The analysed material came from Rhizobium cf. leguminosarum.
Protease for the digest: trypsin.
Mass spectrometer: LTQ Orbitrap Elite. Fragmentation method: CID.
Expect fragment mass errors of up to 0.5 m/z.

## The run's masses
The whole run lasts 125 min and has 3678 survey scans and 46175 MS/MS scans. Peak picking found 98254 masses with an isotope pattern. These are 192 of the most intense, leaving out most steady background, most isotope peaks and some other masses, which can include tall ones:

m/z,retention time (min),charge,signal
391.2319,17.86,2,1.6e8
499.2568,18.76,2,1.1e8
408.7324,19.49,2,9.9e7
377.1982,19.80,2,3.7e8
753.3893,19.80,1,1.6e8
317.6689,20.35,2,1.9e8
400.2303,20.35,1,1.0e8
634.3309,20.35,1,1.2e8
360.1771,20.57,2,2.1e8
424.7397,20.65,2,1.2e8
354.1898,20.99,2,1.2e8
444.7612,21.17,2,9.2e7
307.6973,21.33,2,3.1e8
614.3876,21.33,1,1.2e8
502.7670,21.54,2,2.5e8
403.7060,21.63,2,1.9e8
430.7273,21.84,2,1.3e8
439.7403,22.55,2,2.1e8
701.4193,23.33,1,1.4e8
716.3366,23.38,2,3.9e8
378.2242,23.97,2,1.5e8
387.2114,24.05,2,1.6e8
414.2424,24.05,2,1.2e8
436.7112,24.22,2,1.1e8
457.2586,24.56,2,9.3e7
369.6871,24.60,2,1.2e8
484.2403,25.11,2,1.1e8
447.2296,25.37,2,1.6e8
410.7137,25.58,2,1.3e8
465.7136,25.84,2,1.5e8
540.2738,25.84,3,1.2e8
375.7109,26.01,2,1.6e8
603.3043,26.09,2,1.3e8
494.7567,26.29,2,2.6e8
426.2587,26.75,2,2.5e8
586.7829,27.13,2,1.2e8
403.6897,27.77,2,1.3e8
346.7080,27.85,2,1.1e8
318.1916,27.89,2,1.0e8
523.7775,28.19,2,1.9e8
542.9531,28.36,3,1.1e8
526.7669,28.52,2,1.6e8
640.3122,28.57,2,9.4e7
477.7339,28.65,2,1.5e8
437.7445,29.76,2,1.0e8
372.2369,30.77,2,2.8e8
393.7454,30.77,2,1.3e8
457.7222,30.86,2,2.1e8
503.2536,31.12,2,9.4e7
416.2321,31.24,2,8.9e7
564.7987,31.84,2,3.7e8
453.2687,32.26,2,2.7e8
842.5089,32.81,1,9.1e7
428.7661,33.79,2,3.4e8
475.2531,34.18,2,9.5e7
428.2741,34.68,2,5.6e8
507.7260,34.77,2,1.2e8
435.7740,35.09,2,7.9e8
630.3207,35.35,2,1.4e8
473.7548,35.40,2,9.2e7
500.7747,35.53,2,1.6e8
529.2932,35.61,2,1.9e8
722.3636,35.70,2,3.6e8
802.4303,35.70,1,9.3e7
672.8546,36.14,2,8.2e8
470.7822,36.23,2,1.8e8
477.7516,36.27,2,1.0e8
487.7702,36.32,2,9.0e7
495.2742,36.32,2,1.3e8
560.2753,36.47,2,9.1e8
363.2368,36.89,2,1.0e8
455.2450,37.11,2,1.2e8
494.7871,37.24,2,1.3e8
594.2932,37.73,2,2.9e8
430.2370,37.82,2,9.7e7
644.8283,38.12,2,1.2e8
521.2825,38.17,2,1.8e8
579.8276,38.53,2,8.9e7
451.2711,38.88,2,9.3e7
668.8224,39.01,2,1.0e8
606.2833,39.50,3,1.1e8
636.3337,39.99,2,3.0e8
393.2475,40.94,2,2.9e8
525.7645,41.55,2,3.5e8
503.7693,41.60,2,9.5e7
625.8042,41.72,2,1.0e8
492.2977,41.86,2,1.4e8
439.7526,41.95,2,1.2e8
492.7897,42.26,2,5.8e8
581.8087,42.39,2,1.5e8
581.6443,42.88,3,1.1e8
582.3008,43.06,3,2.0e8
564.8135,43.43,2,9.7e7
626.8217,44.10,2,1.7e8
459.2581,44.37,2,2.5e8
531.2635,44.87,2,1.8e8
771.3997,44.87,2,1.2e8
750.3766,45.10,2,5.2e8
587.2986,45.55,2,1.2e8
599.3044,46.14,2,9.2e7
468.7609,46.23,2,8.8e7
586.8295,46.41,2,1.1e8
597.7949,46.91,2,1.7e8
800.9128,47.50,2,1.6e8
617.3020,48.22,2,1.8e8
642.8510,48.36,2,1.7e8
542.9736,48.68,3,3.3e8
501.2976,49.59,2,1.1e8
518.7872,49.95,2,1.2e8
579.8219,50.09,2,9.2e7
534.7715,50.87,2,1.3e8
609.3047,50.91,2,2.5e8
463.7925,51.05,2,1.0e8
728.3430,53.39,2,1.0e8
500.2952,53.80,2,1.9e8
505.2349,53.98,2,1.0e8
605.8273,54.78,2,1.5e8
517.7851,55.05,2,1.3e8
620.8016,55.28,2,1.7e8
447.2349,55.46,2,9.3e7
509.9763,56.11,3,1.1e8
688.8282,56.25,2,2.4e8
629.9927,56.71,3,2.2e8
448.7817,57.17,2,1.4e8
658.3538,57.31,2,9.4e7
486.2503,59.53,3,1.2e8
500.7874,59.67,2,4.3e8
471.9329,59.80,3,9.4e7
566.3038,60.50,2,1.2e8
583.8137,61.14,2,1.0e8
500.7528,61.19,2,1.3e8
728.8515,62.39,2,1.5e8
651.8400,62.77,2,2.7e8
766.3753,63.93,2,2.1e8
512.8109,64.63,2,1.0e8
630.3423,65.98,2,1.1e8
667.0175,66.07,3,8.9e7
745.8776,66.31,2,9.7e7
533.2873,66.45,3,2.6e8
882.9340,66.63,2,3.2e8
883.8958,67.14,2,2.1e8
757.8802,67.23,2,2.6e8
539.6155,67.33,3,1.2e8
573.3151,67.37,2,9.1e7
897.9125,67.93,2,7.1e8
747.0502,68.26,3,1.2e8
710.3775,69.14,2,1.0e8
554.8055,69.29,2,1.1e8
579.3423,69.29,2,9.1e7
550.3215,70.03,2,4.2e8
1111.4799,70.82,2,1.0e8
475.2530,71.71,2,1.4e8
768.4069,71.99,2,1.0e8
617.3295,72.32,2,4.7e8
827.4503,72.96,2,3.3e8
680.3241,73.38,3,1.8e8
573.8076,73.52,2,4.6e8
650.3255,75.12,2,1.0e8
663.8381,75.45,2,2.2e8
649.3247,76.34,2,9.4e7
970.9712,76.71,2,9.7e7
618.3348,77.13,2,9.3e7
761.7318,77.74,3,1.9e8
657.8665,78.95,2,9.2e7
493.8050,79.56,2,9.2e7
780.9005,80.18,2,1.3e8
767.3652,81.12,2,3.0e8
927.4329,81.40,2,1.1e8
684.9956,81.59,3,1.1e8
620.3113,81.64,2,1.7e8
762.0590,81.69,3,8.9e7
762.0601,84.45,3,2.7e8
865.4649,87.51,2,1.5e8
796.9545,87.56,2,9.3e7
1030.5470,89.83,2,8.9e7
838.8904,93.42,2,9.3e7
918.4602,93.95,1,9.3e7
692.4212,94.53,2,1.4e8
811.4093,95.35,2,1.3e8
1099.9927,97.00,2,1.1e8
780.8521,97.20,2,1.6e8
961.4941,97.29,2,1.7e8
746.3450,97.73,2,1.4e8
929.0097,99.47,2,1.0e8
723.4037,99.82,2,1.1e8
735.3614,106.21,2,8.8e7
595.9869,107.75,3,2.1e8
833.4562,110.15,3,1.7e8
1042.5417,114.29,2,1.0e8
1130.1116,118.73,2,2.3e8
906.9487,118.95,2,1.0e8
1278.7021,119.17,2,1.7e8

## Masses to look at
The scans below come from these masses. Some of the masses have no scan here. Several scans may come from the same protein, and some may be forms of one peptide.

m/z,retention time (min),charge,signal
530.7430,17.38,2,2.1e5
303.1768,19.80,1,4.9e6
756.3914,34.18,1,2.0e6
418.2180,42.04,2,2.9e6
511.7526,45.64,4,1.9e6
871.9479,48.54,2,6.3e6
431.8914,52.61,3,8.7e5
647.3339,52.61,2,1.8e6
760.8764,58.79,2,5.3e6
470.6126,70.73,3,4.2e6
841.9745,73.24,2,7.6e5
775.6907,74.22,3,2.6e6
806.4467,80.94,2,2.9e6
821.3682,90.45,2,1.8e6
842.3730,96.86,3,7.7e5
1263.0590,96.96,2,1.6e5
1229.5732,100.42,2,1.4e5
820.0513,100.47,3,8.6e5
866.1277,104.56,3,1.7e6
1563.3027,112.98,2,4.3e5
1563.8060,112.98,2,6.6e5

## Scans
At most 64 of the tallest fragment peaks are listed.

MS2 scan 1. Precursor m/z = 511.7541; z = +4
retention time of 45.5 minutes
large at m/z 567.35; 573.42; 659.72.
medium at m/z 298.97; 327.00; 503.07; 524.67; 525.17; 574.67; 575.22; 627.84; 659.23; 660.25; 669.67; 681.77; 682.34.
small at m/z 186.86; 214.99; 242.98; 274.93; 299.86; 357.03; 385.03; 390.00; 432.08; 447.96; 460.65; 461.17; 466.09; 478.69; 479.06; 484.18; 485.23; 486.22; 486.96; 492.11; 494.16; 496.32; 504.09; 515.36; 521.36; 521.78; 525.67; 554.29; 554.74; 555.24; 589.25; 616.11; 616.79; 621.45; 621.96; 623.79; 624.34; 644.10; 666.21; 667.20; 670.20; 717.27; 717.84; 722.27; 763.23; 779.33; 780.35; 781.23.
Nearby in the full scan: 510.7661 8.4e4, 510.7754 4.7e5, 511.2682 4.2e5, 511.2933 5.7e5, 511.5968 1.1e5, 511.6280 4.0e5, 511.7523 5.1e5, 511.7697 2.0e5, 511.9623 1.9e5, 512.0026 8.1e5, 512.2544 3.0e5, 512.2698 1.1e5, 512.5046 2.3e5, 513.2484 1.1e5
Candidates, best first:
1. YYGVQFHPEVVHTPDGAK [0.85]
2. something else [0.15]
From: GMP synthase [glutamine-hydrolyzing] (guaA, A0A1S9GX90, Rhizobium laguerreae)
Ions assigned: 573.42 [y16^3] | 298.97 [a2] | 627.84 [y17^3] | 660.25 [b11^2] | 327.00 [b2]

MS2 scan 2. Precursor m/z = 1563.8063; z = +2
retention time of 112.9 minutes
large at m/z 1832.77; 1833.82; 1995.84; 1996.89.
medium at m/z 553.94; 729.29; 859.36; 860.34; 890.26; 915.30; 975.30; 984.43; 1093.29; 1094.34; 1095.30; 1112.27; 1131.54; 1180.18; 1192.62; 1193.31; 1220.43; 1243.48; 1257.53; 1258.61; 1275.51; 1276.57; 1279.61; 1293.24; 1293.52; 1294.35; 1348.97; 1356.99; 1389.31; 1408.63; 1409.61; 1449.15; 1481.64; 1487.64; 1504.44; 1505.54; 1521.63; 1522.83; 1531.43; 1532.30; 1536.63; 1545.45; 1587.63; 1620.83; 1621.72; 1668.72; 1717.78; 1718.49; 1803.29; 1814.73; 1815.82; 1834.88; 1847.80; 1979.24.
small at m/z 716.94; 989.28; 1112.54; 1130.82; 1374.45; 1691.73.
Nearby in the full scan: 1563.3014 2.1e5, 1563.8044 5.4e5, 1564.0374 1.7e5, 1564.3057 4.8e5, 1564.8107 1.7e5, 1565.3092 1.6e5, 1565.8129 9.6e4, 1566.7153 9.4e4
Candidates, best first:
1. LGGADFLGQGTLYPDVIESVSFTGGPSVTIK selected as M+1 [0.90]
From: GMP synthase [glutamine-hydrolyzing] (guaA, A0A1S9GX90, Rhizobium laguerreae)
Ions assigned: 1833.82 [y18 iso1] | 1832.77 [y18] | 1995.84 [y19] | 1996.89 [y19 iso1] | 1276.57 [b13-17] | 1408.63 [y14] | 1093.29 [y11] | 1356.99 [y26^2] | 1522.83 [y15 iso1] | 1409.61 [y14 iso1] | 1275.51 [b13-18] | 1521.63 [y15] | 1505.54 [b15] | 1815.82 [y18-17] | 1717.78 [b17 or y17-18] | 1620.83 [y16] | 1293.52 [b13] | 1192.62 [y12] | 1587.63 [b16-17] | 1814.73 [y18-18] | 1487.64 [b15-18] | 1279.61 [y13] | 1112.27 [b12-18] | 1294.35 [b13 iso1]

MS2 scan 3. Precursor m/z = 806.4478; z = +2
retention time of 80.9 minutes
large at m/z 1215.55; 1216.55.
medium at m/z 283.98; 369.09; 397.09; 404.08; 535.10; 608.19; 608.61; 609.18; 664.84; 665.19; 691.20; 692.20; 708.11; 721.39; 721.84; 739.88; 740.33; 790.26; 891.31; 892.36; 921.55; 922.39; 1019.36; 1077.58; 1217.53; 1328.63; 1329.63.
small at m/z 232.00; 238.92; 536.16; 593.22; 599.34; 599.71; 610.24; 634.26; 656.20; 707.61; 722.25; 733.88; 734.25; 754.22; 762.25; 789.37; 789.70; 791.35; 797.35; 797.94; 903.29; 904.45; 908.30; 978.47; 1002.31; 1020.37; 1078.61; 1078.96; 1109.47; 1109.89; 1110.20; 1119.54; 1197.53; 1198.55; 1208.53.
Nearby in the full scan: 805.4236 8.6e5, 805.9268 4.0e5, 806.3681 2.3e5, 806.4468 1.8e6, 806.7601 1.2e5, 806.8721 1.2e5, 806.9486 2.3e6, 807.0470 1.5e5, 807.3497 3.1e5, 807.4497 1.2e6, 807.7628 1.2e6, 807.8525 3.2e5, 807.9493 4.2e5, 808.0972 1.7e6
Candidates, best first:
1. AVLLPVQTVGVMGDGR [0.99]
From: GMP synthase [glutamine-hydrolyzing] (guaA, A0A1S9GX90, Rhizobium laguerreae)
Ions assigned: 1215.55 [y12] | 1216.55 [y12 iso1] | 691.20 [y7] | 608.61 [y12^2] | 664.84 [y13^2] | 283.98 [b3] | 397.09 [b4] | 721.39 [b7] | 535.10 [y5] | 692.20 [y7 iso1] | 1019.36 [y10] | 790.26 [y8] | 921.55 [b9] | 891.31 [y9] | 1328.63 [y13] | 369.09 [a4] | 404.08 [y4] | 1077.58 [b11] | 791.35 [y8 iso1] | 536.16 [y5 iso1] | 1198.55 [y12-17] | 904.45 [b9-17] | 593.22 [b6] | 1020.37 [y10 iso1] | 978.47 [b10] | 1197.53 [y12-18] | 232.00 [y2] | 1208.53 [b12] | 797.35 [precursor-18^2] | 634.26 [y6] | 1002.31 [y10-17]

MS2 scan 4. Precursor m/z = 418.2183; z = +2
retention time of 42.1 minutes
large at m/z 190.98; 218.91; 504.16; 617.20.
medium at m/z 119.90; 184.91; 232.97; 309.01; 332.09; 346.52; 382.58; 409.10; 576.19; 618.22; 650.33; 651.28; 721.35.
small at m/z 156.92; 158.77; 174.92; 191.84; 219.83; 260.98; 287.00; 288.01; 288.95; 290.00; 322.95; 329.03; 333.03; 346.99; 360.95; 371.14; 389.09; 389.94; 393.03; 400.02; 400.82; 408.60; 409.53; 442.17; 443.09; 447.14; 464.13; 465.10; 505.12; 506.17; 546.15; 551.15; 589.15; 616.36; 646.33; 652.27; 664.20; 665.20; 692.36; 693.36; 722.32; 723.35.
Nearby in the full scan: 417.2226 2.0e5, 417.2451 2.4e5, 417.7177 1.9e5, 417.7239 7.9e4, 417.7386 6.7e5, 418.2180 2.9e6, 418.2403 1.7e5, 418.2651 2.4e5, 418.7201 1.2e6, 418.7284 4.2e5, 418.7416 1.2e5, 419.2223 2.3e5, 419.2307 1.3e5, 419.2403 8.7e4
Candidates, best first:
1. AFLDVDR [0.99]
From: GMP synthase [glutamine-hydrolyzing] (guaA, A0A1S9GX90, Rhizobium laguerreae)
Ions assigned: 617.20 [y5] | 218.91 [b2] | 190.98 [a2] | 504.16 [y4] | 618.22 [y5 iso1] | 332.09 [b3] | 119.90 [imm F] | 409.10 [precursor-18^2] | 382.58 [y6^2] | 156.92 [y1-18] | 389.09 [y3] | 505.12 [y4 iso1] | 447.14 [b4] | 290.00 [y2] | 174.92 [y1] | 389.94 [y3 iso1]

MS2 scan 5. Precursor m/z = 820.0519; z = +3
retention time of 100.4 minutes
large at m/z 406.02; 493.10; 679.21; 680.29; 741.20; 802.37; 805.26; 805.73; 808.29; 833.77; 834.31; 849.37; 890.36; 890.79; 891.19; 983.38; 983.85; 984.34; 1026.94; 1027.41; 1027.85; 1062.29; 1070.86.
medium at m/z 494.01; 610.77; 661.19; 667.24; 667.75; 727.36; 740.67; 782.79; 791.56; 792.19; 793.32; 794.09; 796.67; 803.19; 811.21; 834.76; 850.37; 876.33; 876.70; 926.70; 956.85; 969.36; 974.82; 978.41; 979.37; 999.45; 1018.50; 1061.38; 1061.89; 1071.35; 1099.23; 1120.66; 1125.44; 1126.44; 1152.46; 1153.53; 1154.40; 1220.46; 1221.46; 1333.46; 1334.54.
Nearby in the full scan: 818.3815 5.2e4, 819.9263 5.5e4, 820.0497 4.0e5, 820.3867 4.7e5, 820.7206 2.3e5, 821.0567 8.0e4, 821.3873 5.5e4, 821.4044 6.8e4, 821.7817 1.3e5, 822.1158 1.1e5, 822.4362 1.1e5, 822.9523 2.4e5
Candidates, best first:
1. AFLDVDRDC(cam)QLFEGLWSSGSR [0.99]
From: GMP synthase [glutamine-hydrolyzing] (guaA, A0A1S9GX90, Rhizobium laguerreae)
Ions assigned: 679.21 [y6] | 983.85 [b16^2] | 1027.41 [b17^2] | 849.37 [y8] | 890.79 [b15^2] | 493.10 [y5] | 406.02 [y4] | 805.73 [b13^2] | 1070.86 [b18^2] | 833.77 [b14^2] | 741.20 [b12^2] | 680.29 [y6 iso1] | 978.41 [y9] | 792.19 [y7] | 667.24 [b11^2] | 1125.44 [y10] | 1099.23 [b19^2] | 494.01 [y5 iso1] | 850.37 [y8 iso1] | 1126.44 [y10 iso1] | 610.77 [b10^2 or y11-18^2] | 1120.66 [y19^2] | 1333.46 [b11] | 956.85 [y16^2] | 1334.54 [b11 iso1] | 1221.46 [y11-17] | 793.32 [y7 iso1] | 1220.46 [b10] | 661.19 [b6] | 1061.38 [b18-18^2]

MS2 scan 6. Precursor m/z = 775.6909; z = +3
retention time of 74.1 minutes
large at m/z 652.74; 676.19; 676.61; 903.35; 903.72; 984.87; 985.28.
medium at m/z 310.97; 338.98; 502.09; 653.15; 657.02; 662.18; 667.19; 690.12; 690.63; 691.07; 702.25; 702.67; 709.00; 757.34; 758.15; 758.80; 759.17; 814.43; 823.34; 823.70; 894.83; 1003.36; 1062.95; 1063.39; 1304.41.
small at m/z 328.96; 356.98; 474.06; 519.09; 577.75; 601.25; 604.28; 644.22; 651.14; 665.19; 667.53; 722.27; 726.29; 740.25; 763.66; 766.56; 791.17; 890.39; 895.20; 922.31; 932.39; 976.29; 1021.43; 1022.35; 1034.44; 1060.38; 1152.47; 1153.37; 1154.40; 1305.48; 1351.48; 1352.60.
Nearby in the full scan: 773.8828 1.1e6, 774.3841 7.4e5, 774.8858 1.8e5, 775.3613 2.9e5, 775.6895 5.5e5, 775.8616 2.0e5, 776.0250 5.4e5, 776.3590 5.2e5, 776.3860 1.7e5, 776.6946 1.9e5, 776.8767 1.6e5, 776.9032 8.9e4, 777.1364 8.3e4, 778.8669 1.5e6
Candidates, best first:
1. EAGVYC(cam)EIVPFQSAEEGFHR [0.99]
From: GMP synthase [glutamine-hydrolyzing] (guaA, A0A1S9GX90, Rhizobium laguerreae)
Ions assigned: 984.87 [y16^2] | 903.72 [y15^2] | 652.74 [y11^2] | 702.25 [y12^2] | 823.34 [y14^2] | 657.02 [y16^3] | 758.80 [y13^2] | 757.34 [y6-17] | 1062.95 [y18^2] | 338.98 [b4-18] | 502.09 [b5-18] | 1304.41 [y11] | 758.15 [y6-17 iso1] | 1003.36 [b9-18] | 662.18 [b6-18] | 1021.43 [b9] | 1305.48 [y11 iso1] | 1034.44 [y17^2] | 604.28 [y10^2] | 932.39 [y8] | 922.31 [b8] | 1060.38 [y9]

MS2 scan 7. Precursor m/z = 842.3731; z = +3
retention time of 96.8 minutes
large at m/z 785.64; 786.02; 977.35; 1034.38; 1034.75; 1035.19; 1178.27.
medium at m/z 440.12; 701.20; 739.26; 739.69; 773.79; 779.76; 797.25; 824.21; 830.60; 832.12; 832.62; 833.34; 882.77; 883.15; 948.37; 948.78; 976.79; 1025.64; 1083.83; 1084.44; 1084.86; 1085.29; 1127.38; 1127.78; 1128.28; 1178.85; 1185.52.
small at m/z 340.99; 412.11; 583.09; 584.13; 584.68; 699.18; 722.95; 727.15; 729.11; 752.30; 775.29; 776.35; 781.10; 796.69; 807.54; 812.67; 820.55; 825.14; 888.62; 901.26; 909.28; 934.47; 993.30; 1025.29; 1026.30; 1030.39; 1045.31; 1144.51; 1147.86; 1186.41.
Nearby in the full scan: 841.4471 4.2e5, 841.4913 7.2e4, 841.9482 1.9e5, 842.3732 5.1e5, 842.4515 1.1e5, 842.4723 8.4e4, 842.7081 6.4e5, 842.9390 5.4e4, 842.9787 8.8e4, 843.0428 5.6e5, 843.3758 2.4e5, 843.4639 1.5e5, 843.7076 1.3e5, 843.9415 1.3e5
Candidates, best first:
1. AVTSVDGMTADFYHYDMEFLGR [0.99]
From: GMP synthase [glutamine-hydrolyzing] (guaA, A0A1S9GX90, Rhizobium laguerreae)
Ions assigned: 1034.75 [y17^2] | 1178.27 [y20^2] | 785.64 [y20^3] | 977.35 [y16^2] | 1127.78 [y19^2] | 1084.44 [y18^2] | 883.15 [y14^2] | 832.12 [y13^2] | 948.78 [y15^2]

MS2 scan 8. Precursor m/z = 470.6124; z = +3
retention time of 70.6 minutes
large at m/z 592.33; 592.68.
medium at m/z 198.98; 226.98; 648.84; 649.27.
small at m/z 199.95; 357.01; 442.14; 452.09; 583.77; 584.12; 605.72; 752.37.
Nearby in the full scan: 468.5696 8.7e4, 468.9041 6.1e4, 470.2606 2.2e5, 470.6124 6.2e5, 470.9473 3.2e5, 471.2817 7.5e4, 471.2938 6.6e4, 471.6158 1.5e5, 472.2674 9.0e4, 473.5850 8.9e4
Candidates, best first:
1. LIGNFIHNIAGIK [0.45]
2. LIGNFIHNIAGLK [0.45]
Leucine and isoleucine cannot be told apart here.
From: GMP synthase [glutamine-hydrolyzing] (guaA, A0A1S9GX90, Rhizobium laguerreae)
Ions assigned, taking the likeliest candidate: 592.33 [y11^2] | 198.98 [a2] | 648.84 [y12^2] | 226.98 [b2] | 752.37 [y7]

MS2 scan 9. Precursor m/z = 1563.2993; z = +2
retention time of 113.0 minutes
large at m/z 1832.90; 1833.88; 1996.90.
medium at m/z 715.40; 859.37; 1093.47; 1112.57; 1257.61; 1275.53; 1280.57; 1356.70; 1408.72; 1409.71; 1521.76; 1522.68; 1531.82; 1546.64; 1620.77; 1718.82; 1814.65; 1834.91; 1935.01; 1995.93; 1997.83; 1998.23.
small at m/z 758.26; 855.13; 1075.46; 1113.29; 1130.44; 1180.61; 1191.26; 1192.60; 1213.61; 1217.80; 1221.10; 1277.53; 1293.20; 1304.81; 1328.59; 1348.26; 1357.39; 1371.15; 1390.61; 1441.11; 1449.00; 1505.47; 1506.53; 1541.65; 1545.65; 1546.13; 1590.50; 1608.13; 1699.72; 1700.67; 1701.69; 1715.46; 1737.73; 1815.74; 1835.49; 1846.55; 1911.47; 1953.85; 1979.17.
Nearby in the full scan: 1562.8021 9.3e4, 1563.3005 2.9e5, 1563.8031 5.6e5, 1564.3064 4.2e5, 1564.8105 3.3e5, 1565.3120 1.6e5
Candidates, best first:
1. LGGADFLGQGTLYPDVIESVSFTGGPSVTIK [0.90]
From: GMP synthase [glutamine-hydrolyzing] (guaA, A0A1S9GX90, Rhizobium laguerreae)
Ions assigned: 1832.90 [y18] | 1995.93 [y19] | 1275.53 [b13-18] | 1408.72 [y14] | 1093.47 [y11] | 1521.76 [y15] | 859.37 [b9 or y9] | 1356.70 [y26^2] | 1522.68 [y15 iso1] | 1718.82 [y17-17] | 1620.77 [y16] | 1409.71 [y14 iso1] | 1112.57 [b12-18] | 1699.72 [b17-18] | 1075.46 [y11-18] | 758.26 [y8] | 1700.67 [b17-18 iso1] | 1192.60 [y12] | 1130.44 [b12]

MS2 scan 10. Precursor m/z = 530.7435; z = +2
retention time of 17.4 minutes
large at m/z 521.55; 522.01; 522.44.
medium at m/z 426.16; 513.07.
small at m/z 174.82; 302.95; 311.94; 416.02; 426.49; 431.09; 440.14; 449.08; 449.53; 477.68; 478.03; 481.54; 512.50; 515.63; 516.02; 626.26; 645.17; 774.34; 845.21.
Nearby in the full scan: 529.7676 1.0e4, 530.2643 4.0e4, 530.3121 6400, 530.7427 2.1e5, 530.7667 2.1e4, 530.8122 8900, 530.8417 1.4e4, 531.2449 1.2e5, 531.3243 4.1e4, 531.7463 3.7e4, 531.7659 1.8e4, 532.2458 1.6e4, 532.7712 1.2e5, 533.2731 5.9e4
Candidates, best first:
1. QSAEEGFHR [0.90]
From: GMP synthase [glutamine-hydrolyzing] (guaA, A0A1S9GX90, Rhizobium laguerreae)
Ions assigned: 522.01 [precursor-18^2] | 516.02 [y4] | 416.02 [b4]

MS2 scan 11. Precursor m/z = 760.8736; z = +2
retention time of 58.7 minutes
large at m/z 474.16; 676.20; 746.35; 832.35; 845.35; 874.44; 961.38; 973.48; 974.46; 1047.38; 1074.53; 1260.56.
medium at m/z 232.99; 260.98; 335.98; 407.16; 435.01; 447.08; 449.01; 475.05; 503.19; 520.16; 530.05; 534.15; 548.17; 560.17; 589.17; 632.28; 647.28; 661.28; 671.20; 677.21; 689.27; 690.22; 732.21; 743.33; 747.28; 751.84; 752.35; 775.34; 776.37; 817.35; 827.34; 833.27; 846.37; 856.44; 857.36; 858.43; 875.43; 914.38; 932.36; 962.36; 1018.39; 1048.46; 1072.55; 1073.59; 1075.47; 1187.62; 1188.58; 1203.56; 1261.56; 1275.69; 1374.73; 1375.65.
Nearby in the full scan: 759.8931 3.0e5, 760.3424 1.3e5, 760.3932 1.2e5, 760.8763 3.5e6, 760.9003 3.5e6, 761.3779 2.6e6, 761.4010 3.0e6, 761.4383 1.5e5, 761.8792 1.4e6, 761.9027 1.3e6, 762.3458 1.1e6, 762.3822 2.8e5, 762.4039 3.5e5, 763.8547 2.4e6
Candidates, best first:
1. FIGELEGVSDPETK [0.99]
From: GMP synthase [glutamine-hydrolyzing] (guaA, A0A1S9GX90, Rhizobium laguerreae)
Ions assigned: 832.35 [y8] | 676.20 [y6] | 474.16 [y4] | 961.38 [y9] | 1260.56 [y12] | 746.35 [b7] | 845.35 [b8] | 1074.53 [y10] | 1047.38 [b10] | 1261.56 [y12 iso1] | 833.27 [y8 iso1] | 677.21 [y6 iso1] | 747.28 [b7 iso1] | 689.27 [b6] | 589.17 [y5] | 447.08 [b4] | 751.84 [precursor-18^2] | 1048.46 [b10 iso1] | 775.34 [y7] | 962.36 [y9 iso1] | 1075.47 [y10 iso1] | 232.99 [a2] | 475.05 [y4 iso1] | 846.37 [b8 iso1] | 827.34 [b8-18] | 776.37 [y7 iso1] | 932.36 [b9] | 560.17 [b5] | 671.20 [b6-18] | 1203.56 [y11] | 260.98 [b2] | 690.22 [b6 iso1] | 817.35 [a8] | 661.28 [a6] | 914.38 [b9-18]

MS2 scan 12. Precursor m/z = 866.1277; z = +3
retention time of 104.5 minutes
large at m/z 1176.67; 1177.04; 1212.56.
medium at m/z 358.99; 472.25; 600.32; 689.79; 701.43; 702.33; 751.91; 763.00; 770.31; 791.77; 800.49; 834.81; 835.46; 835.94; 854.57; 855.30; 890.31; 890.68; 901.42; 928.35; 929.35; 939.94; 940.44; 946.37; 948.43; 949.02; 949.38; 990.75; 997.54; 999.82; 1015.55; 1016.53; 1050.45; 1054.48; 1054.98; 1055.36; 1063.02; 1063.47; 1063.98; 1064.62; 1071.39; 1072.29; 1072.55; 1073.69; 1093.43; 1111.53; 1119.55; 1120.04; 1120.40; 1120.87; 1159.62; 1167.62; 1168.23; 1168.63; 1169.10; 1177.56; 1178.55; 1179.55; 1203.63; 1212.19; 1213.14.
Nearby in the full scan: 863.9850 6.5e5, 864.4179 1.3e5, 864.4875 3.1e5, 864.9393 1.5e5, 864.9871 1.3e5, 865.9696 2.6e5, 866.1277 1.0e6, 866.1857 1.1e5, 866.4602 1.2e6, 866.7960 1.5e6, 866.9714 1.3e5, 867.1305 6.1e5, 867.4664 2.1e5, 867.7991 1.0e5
Candidates, best first:
1. TQTAHPDSVLIVDFGSQVTQLIAR [0.90]
From: GMP synthase [glutamine-hydrolyzing] (guaA, A0A1S9GX90, Rhizobium laguerreae)
Ions assigned: 1063.47 [b20^2] | 1120.04 [b21^2] | 472.25 [y4] | 701.43 [y6] | 834.81 [b16^2] | 948.43 [b18^2] | 1015.55 [y9] | 1072.55 [y10] | 800.49 [y7] | 600.32 [y5] | 702.33 [y6 iso1] | 1016.53 [y9 iso1] | 1073.69 [y10 iso1] | 997.54 [y9-18] | 763.00 [b14^2] | 1050.45 [b10]

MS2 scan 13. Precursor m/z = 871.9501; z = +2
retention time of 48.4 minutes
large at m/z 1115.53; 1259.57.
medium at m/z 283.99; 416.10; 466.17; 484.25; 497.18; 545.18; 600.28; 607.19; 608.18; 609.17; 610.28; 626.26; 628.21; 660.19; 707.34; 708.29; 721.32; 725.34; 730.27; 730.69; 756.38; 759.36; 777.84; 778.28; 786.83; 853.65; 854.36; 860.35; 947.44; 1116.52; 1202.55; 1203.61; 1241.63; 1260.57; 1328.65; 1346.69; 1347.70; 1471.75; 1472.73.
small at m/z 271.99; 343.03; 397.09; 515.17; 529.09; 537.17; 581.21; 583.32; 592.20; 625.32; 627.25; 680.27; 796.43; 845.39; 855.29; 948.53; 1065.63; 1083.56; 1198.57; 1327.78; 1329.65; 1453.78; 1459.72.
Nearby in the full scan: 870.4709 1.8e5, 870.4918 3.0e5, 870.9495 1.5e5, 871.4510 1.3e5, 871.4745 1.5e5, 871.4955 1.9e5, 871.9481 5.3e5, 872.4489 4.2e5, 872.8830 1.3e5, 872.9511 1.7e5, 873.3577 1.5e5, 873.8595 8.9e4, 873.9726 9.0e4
Candidates, best first:
1. AVILSGSPASTVDEGSPR [0.99]
From: GMP synthase [glutamine-hydrolyzing] (guaA, A0A1S9GX90, Rhizobium laguerreae)
Ions assigned: 1115.53 [y11] | 1259.57 [y13] | 1116.52 [y11 iso1] | 1346.69 [y14] | 1202.55 [y12] | 628.21 [b7] | 730.27 [y15^2] | 947.44 [y9] | 1260.57 [y13 iso1] | 786.83 [y16^2] | 660.19 [y6] | 610.28 [b7-18] | 1347.70 [y14 iso1] | 1328.65 [y14-18] | 1471.75 [b16] | 860.35 [y8] | 725.34 [b8] | 545.18 [y5] | 1472.73 [b16 iso1] | 416.10 [y4] | 484.25 [b5] | 707.34 [b8-18] | 600.28 [a7] | 1241.63 [y13-18] | 759.36 [y7] | 1203.61 [y12 iso1] | 1065.63 [b12-18] | 1083.56 [b12] | 796.43 [b9] | 1459.72 [y15] | 1453.78 [b16-18] | 1327.78 [b14] | 1198.57 [b13] | 948.53 [y9 iso1]

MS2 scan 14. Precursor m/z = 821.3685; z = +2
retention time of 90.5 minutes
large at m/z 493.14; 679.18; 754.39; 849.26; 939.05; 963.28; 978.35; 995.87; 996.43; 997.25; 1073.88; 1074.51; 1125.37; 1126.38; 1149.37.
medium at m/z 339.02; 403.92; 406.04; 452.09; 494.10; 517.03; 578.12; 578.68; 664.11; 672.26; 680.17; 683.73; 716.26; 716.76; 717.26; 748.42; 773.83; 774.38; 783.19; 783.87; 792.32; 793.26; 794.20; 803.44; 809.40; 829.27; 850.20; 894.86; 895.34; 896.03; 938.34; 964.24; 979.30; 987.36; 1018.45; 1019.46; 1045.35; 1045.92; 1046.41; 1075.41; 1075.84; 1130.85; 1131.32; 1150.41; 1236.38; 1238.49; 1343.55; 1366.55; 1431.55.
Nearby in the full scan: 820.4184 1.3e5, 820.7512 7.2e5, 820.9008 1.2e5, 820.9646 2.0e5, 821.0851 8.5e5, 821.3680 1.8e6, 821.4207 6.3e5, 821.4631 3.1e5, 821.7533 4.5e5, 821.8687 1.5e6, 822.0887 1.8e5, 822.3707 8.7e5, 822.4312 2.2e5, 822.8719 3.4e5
Against scan 5, the neutral mass is about 816.41 Da lighter. The peaks in common include that scan's y4, y5, y6, y7, y8, y9 and y10. Shifted by that mass: that scan's b10 to 403.92 (b3 here), b11 to 517.03 (b4 here).
Candidates, best first:
1. DC(cam)QLFEGLWSSGSR [0.99]
From: GMP synthase [glutamine-hydrolyzing] (guaA, A0A1S9GX90, Rhizobium laguerreae)
Ions assigned: 679.18 [y6] | 978.35 [y9] | 493.14 [y5] | 849.26 [y8] | 1125.37 [y10] | 963.28 [b8] | 1149.37 [b9] | 1126.38 [y10 iso1] | 793.26 [b6] | 979.30 [y9 iso1] | 664.11 [b5] | 1131.32 [b9-18] | 406.04 [y4] | 517.03 [b4] | 1236.38 [b10] | 403.92 [b3] | 964.24 [b8 iso1] | 680.17 [y6 iso1] | 792.32 [y7] | 1238.49 [y11] | 683.73 [y12^2] | 1150.41 [b9 iso1] | 1366.55 [y12] | 794.20 [b6 iso1] | 494.10 [y5 iso1]

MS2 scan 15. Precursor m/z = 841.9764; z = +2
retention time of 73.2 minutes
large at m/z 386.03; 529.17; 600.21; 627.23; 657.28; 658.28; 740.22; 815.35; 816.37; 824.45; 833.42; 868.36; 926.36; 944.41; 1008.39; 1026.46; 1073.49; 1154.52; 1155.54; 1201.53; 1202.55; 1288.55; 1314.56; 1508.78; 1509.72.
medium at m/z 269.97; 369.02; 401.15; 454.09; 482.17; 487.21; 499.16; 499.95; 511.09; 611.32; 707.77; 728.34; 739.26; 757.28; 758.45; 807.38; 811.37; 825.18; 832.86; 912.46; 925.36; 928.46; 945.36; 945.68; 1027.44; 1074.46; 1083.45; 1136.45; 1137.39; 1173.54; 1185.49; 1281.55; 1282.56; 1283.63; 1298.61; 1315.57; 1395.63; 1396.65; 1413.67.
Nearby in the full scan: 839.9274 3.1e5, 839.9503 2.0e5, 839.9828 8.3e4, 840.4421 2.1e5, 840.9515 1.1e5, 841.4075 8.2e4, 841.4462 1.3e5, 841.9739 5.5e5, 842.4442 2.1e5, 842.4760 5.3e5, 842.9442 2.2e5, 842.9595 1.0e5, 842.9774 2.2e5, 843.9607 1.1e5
Candidates, best first:
1. GLVVLQEEGTGAQLIR [0.99]
From: Elongation factor G (HLI17_19440, A0A7Y2R714, Rhizobium laguerreae)
Ions assigned: 815.35 [y8] | 1026.46 [b10] | 657.28 [y6] | 529.17 [y4] | 1154.52 [b12] | 1509.72 [b15 iso1] | 1508.78 [b15] | 1073.49 [y10] | 944.41 [y9] | 1201.53 [y11] | 868.36 [b8] | 658.28 [y6 iso1] | 1008.39 [b10-18] | 816.37 [y8 iso1] | 1314.56 [y12] | 600.21 [y5] | 1155.54 [b12 iso1] | 758.45 [y7] | 1074.46 [y10 iso1] | 1282.56 [b13] | 1083.45 [b11] | 739.26 [b7] | 1396.65 [y13-17] | 401.15 [y3] | 1395.63 [b14] | 925.36 [b9] | 1027.44 [b10 iso1] | 832.86 [precursor-18^2] | 1315.57 [y12 iso1] | 369.02 [b4] | 1137.39 [b12-17] | 1136.45 [b12-18] | 757.28 [y14^2] | 482.17 [b5] | 1283.63 [b13 iso1] | 1413.67 [y13] | 945.36 [y9 iso1] | 707.77 [y13^2]

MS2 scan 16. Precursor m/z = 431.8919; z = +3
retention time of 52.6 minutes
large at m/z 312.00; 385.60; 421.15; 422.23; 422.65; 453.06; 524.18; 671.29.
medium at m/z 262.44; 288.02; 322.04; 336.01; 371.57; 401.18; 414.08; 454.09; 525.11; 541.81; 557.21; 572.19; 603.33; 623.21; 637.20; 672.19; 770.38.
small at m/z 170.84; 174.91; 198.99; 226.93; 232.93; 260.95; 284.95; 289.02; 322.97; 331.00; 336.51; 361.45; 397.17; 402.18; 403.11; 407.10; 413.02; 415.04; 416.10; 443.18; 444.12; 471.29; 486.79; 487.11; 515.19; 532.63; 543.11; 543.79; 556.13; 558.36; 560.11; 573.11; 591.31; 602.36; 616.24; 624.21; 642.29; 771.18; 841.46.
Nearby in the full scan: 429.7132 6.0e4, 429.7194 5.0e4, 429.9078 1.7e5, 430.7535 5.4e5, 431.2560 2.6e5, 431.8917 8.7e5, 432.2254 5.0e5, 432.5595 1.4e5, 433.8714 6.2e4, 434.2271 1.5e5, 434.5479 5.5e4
Candidates, best first:
1. KDEAAGVVAMFR [0.99]
From: GMP synthase [glutamine-hydrolyzing] (guaA, A0A1S9GX90, Rhizobium laguerreae)
Ions assigned: 524.18 [y4] | 671.29 [b7] | 385.60 [b8^2] | 421.15 [b9^2] | 312.00 [y5^2] | 453.06 [y3] | 623.21 [y5] | 322.04 [y2] | 572.19 [b6] | 336.01 [b7^2] | 525.11 [y4 iso1] | 770.38 [b8] | 262.44 [y4^2] | 672.19 [b7 iso1] | 454.09 [y3 iso1] | 486.79 [b10^2] | 624.21 [y5 iso1] | 573.11 [b6 iso1] | 515.19 [b5] | 841.46 [b9]

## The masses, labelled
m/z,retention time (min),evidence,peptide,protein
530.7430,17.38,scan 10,QSAEEGFHR,guaA
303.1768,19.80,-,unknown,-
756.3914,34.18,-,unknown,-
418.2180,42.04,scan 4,AFLDVDR,guaA
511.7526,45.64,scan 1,YYGVQFHPEVVHTPDGAK,guaA
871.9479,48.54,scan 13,AVILSGSPASTVDEGSPR,guaA
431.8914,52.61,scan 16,KDEAAGVVAMFR,guaA
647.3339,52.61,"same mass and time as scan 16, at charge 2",KDEAAGVVAMFR,guaA
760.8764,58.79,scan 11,FIGELEGVSDPETK,guaA
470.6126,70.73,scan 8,LIGNFIHNIAGIK (I or L uncertain),guaA
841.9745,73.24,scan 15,GLVVLQEEGTGAQLIR,Elongation factor G (A0A7Y2R714)
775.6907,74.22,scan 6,EAGVYC(cam)EIVPFQSAEEGFHR,guaA
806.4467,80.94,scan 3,AVLLPVQTVGVMGDGR,guaA
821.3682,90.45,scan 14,DC(cam)QLFEGLWSSGSR,guaA
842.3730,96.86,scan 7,AVTSVDGMTADFYHYDMEFLGR,guaA
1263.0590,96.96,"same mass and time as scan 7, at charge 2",AVTSVDGMTADFYHYDMEFLGR,guaA
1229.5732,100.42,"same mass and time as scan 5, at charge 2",AFLDVDRDC(cam)QLFEGLWSSGSR,guaA
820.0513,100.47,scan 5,AFLDVDRDC(cam)QLFEGLWSSGSR,guaA
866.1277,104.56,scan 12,TQTAHPDSVLIVDFGSQVTQLIAR,guaA
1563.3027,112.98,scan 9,LGGADFLGQGTLYPDVIESVSFTGGPSVTIK,guaA
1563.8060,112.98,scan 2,LGGADFLGQGTLYPDVIESVSFTGGPSVTIK selected as M+1,guaA

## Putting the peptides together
- Scans 1, 2, 3, 4, 5, 6, 7, 8, 9, 10, 11, 12, 13, 14 and 16: 14 peptides of GMP synthase [glutamine-hydrolyzing] (guaA, A0A1S9GX90, Rhizobium laguerreae). These scans cover residues 2-25, 29-48, 53-70, 111-131, 170-200, 262-273, 289-302, 321-351, 444-459 and 469-490 of its 520 residues.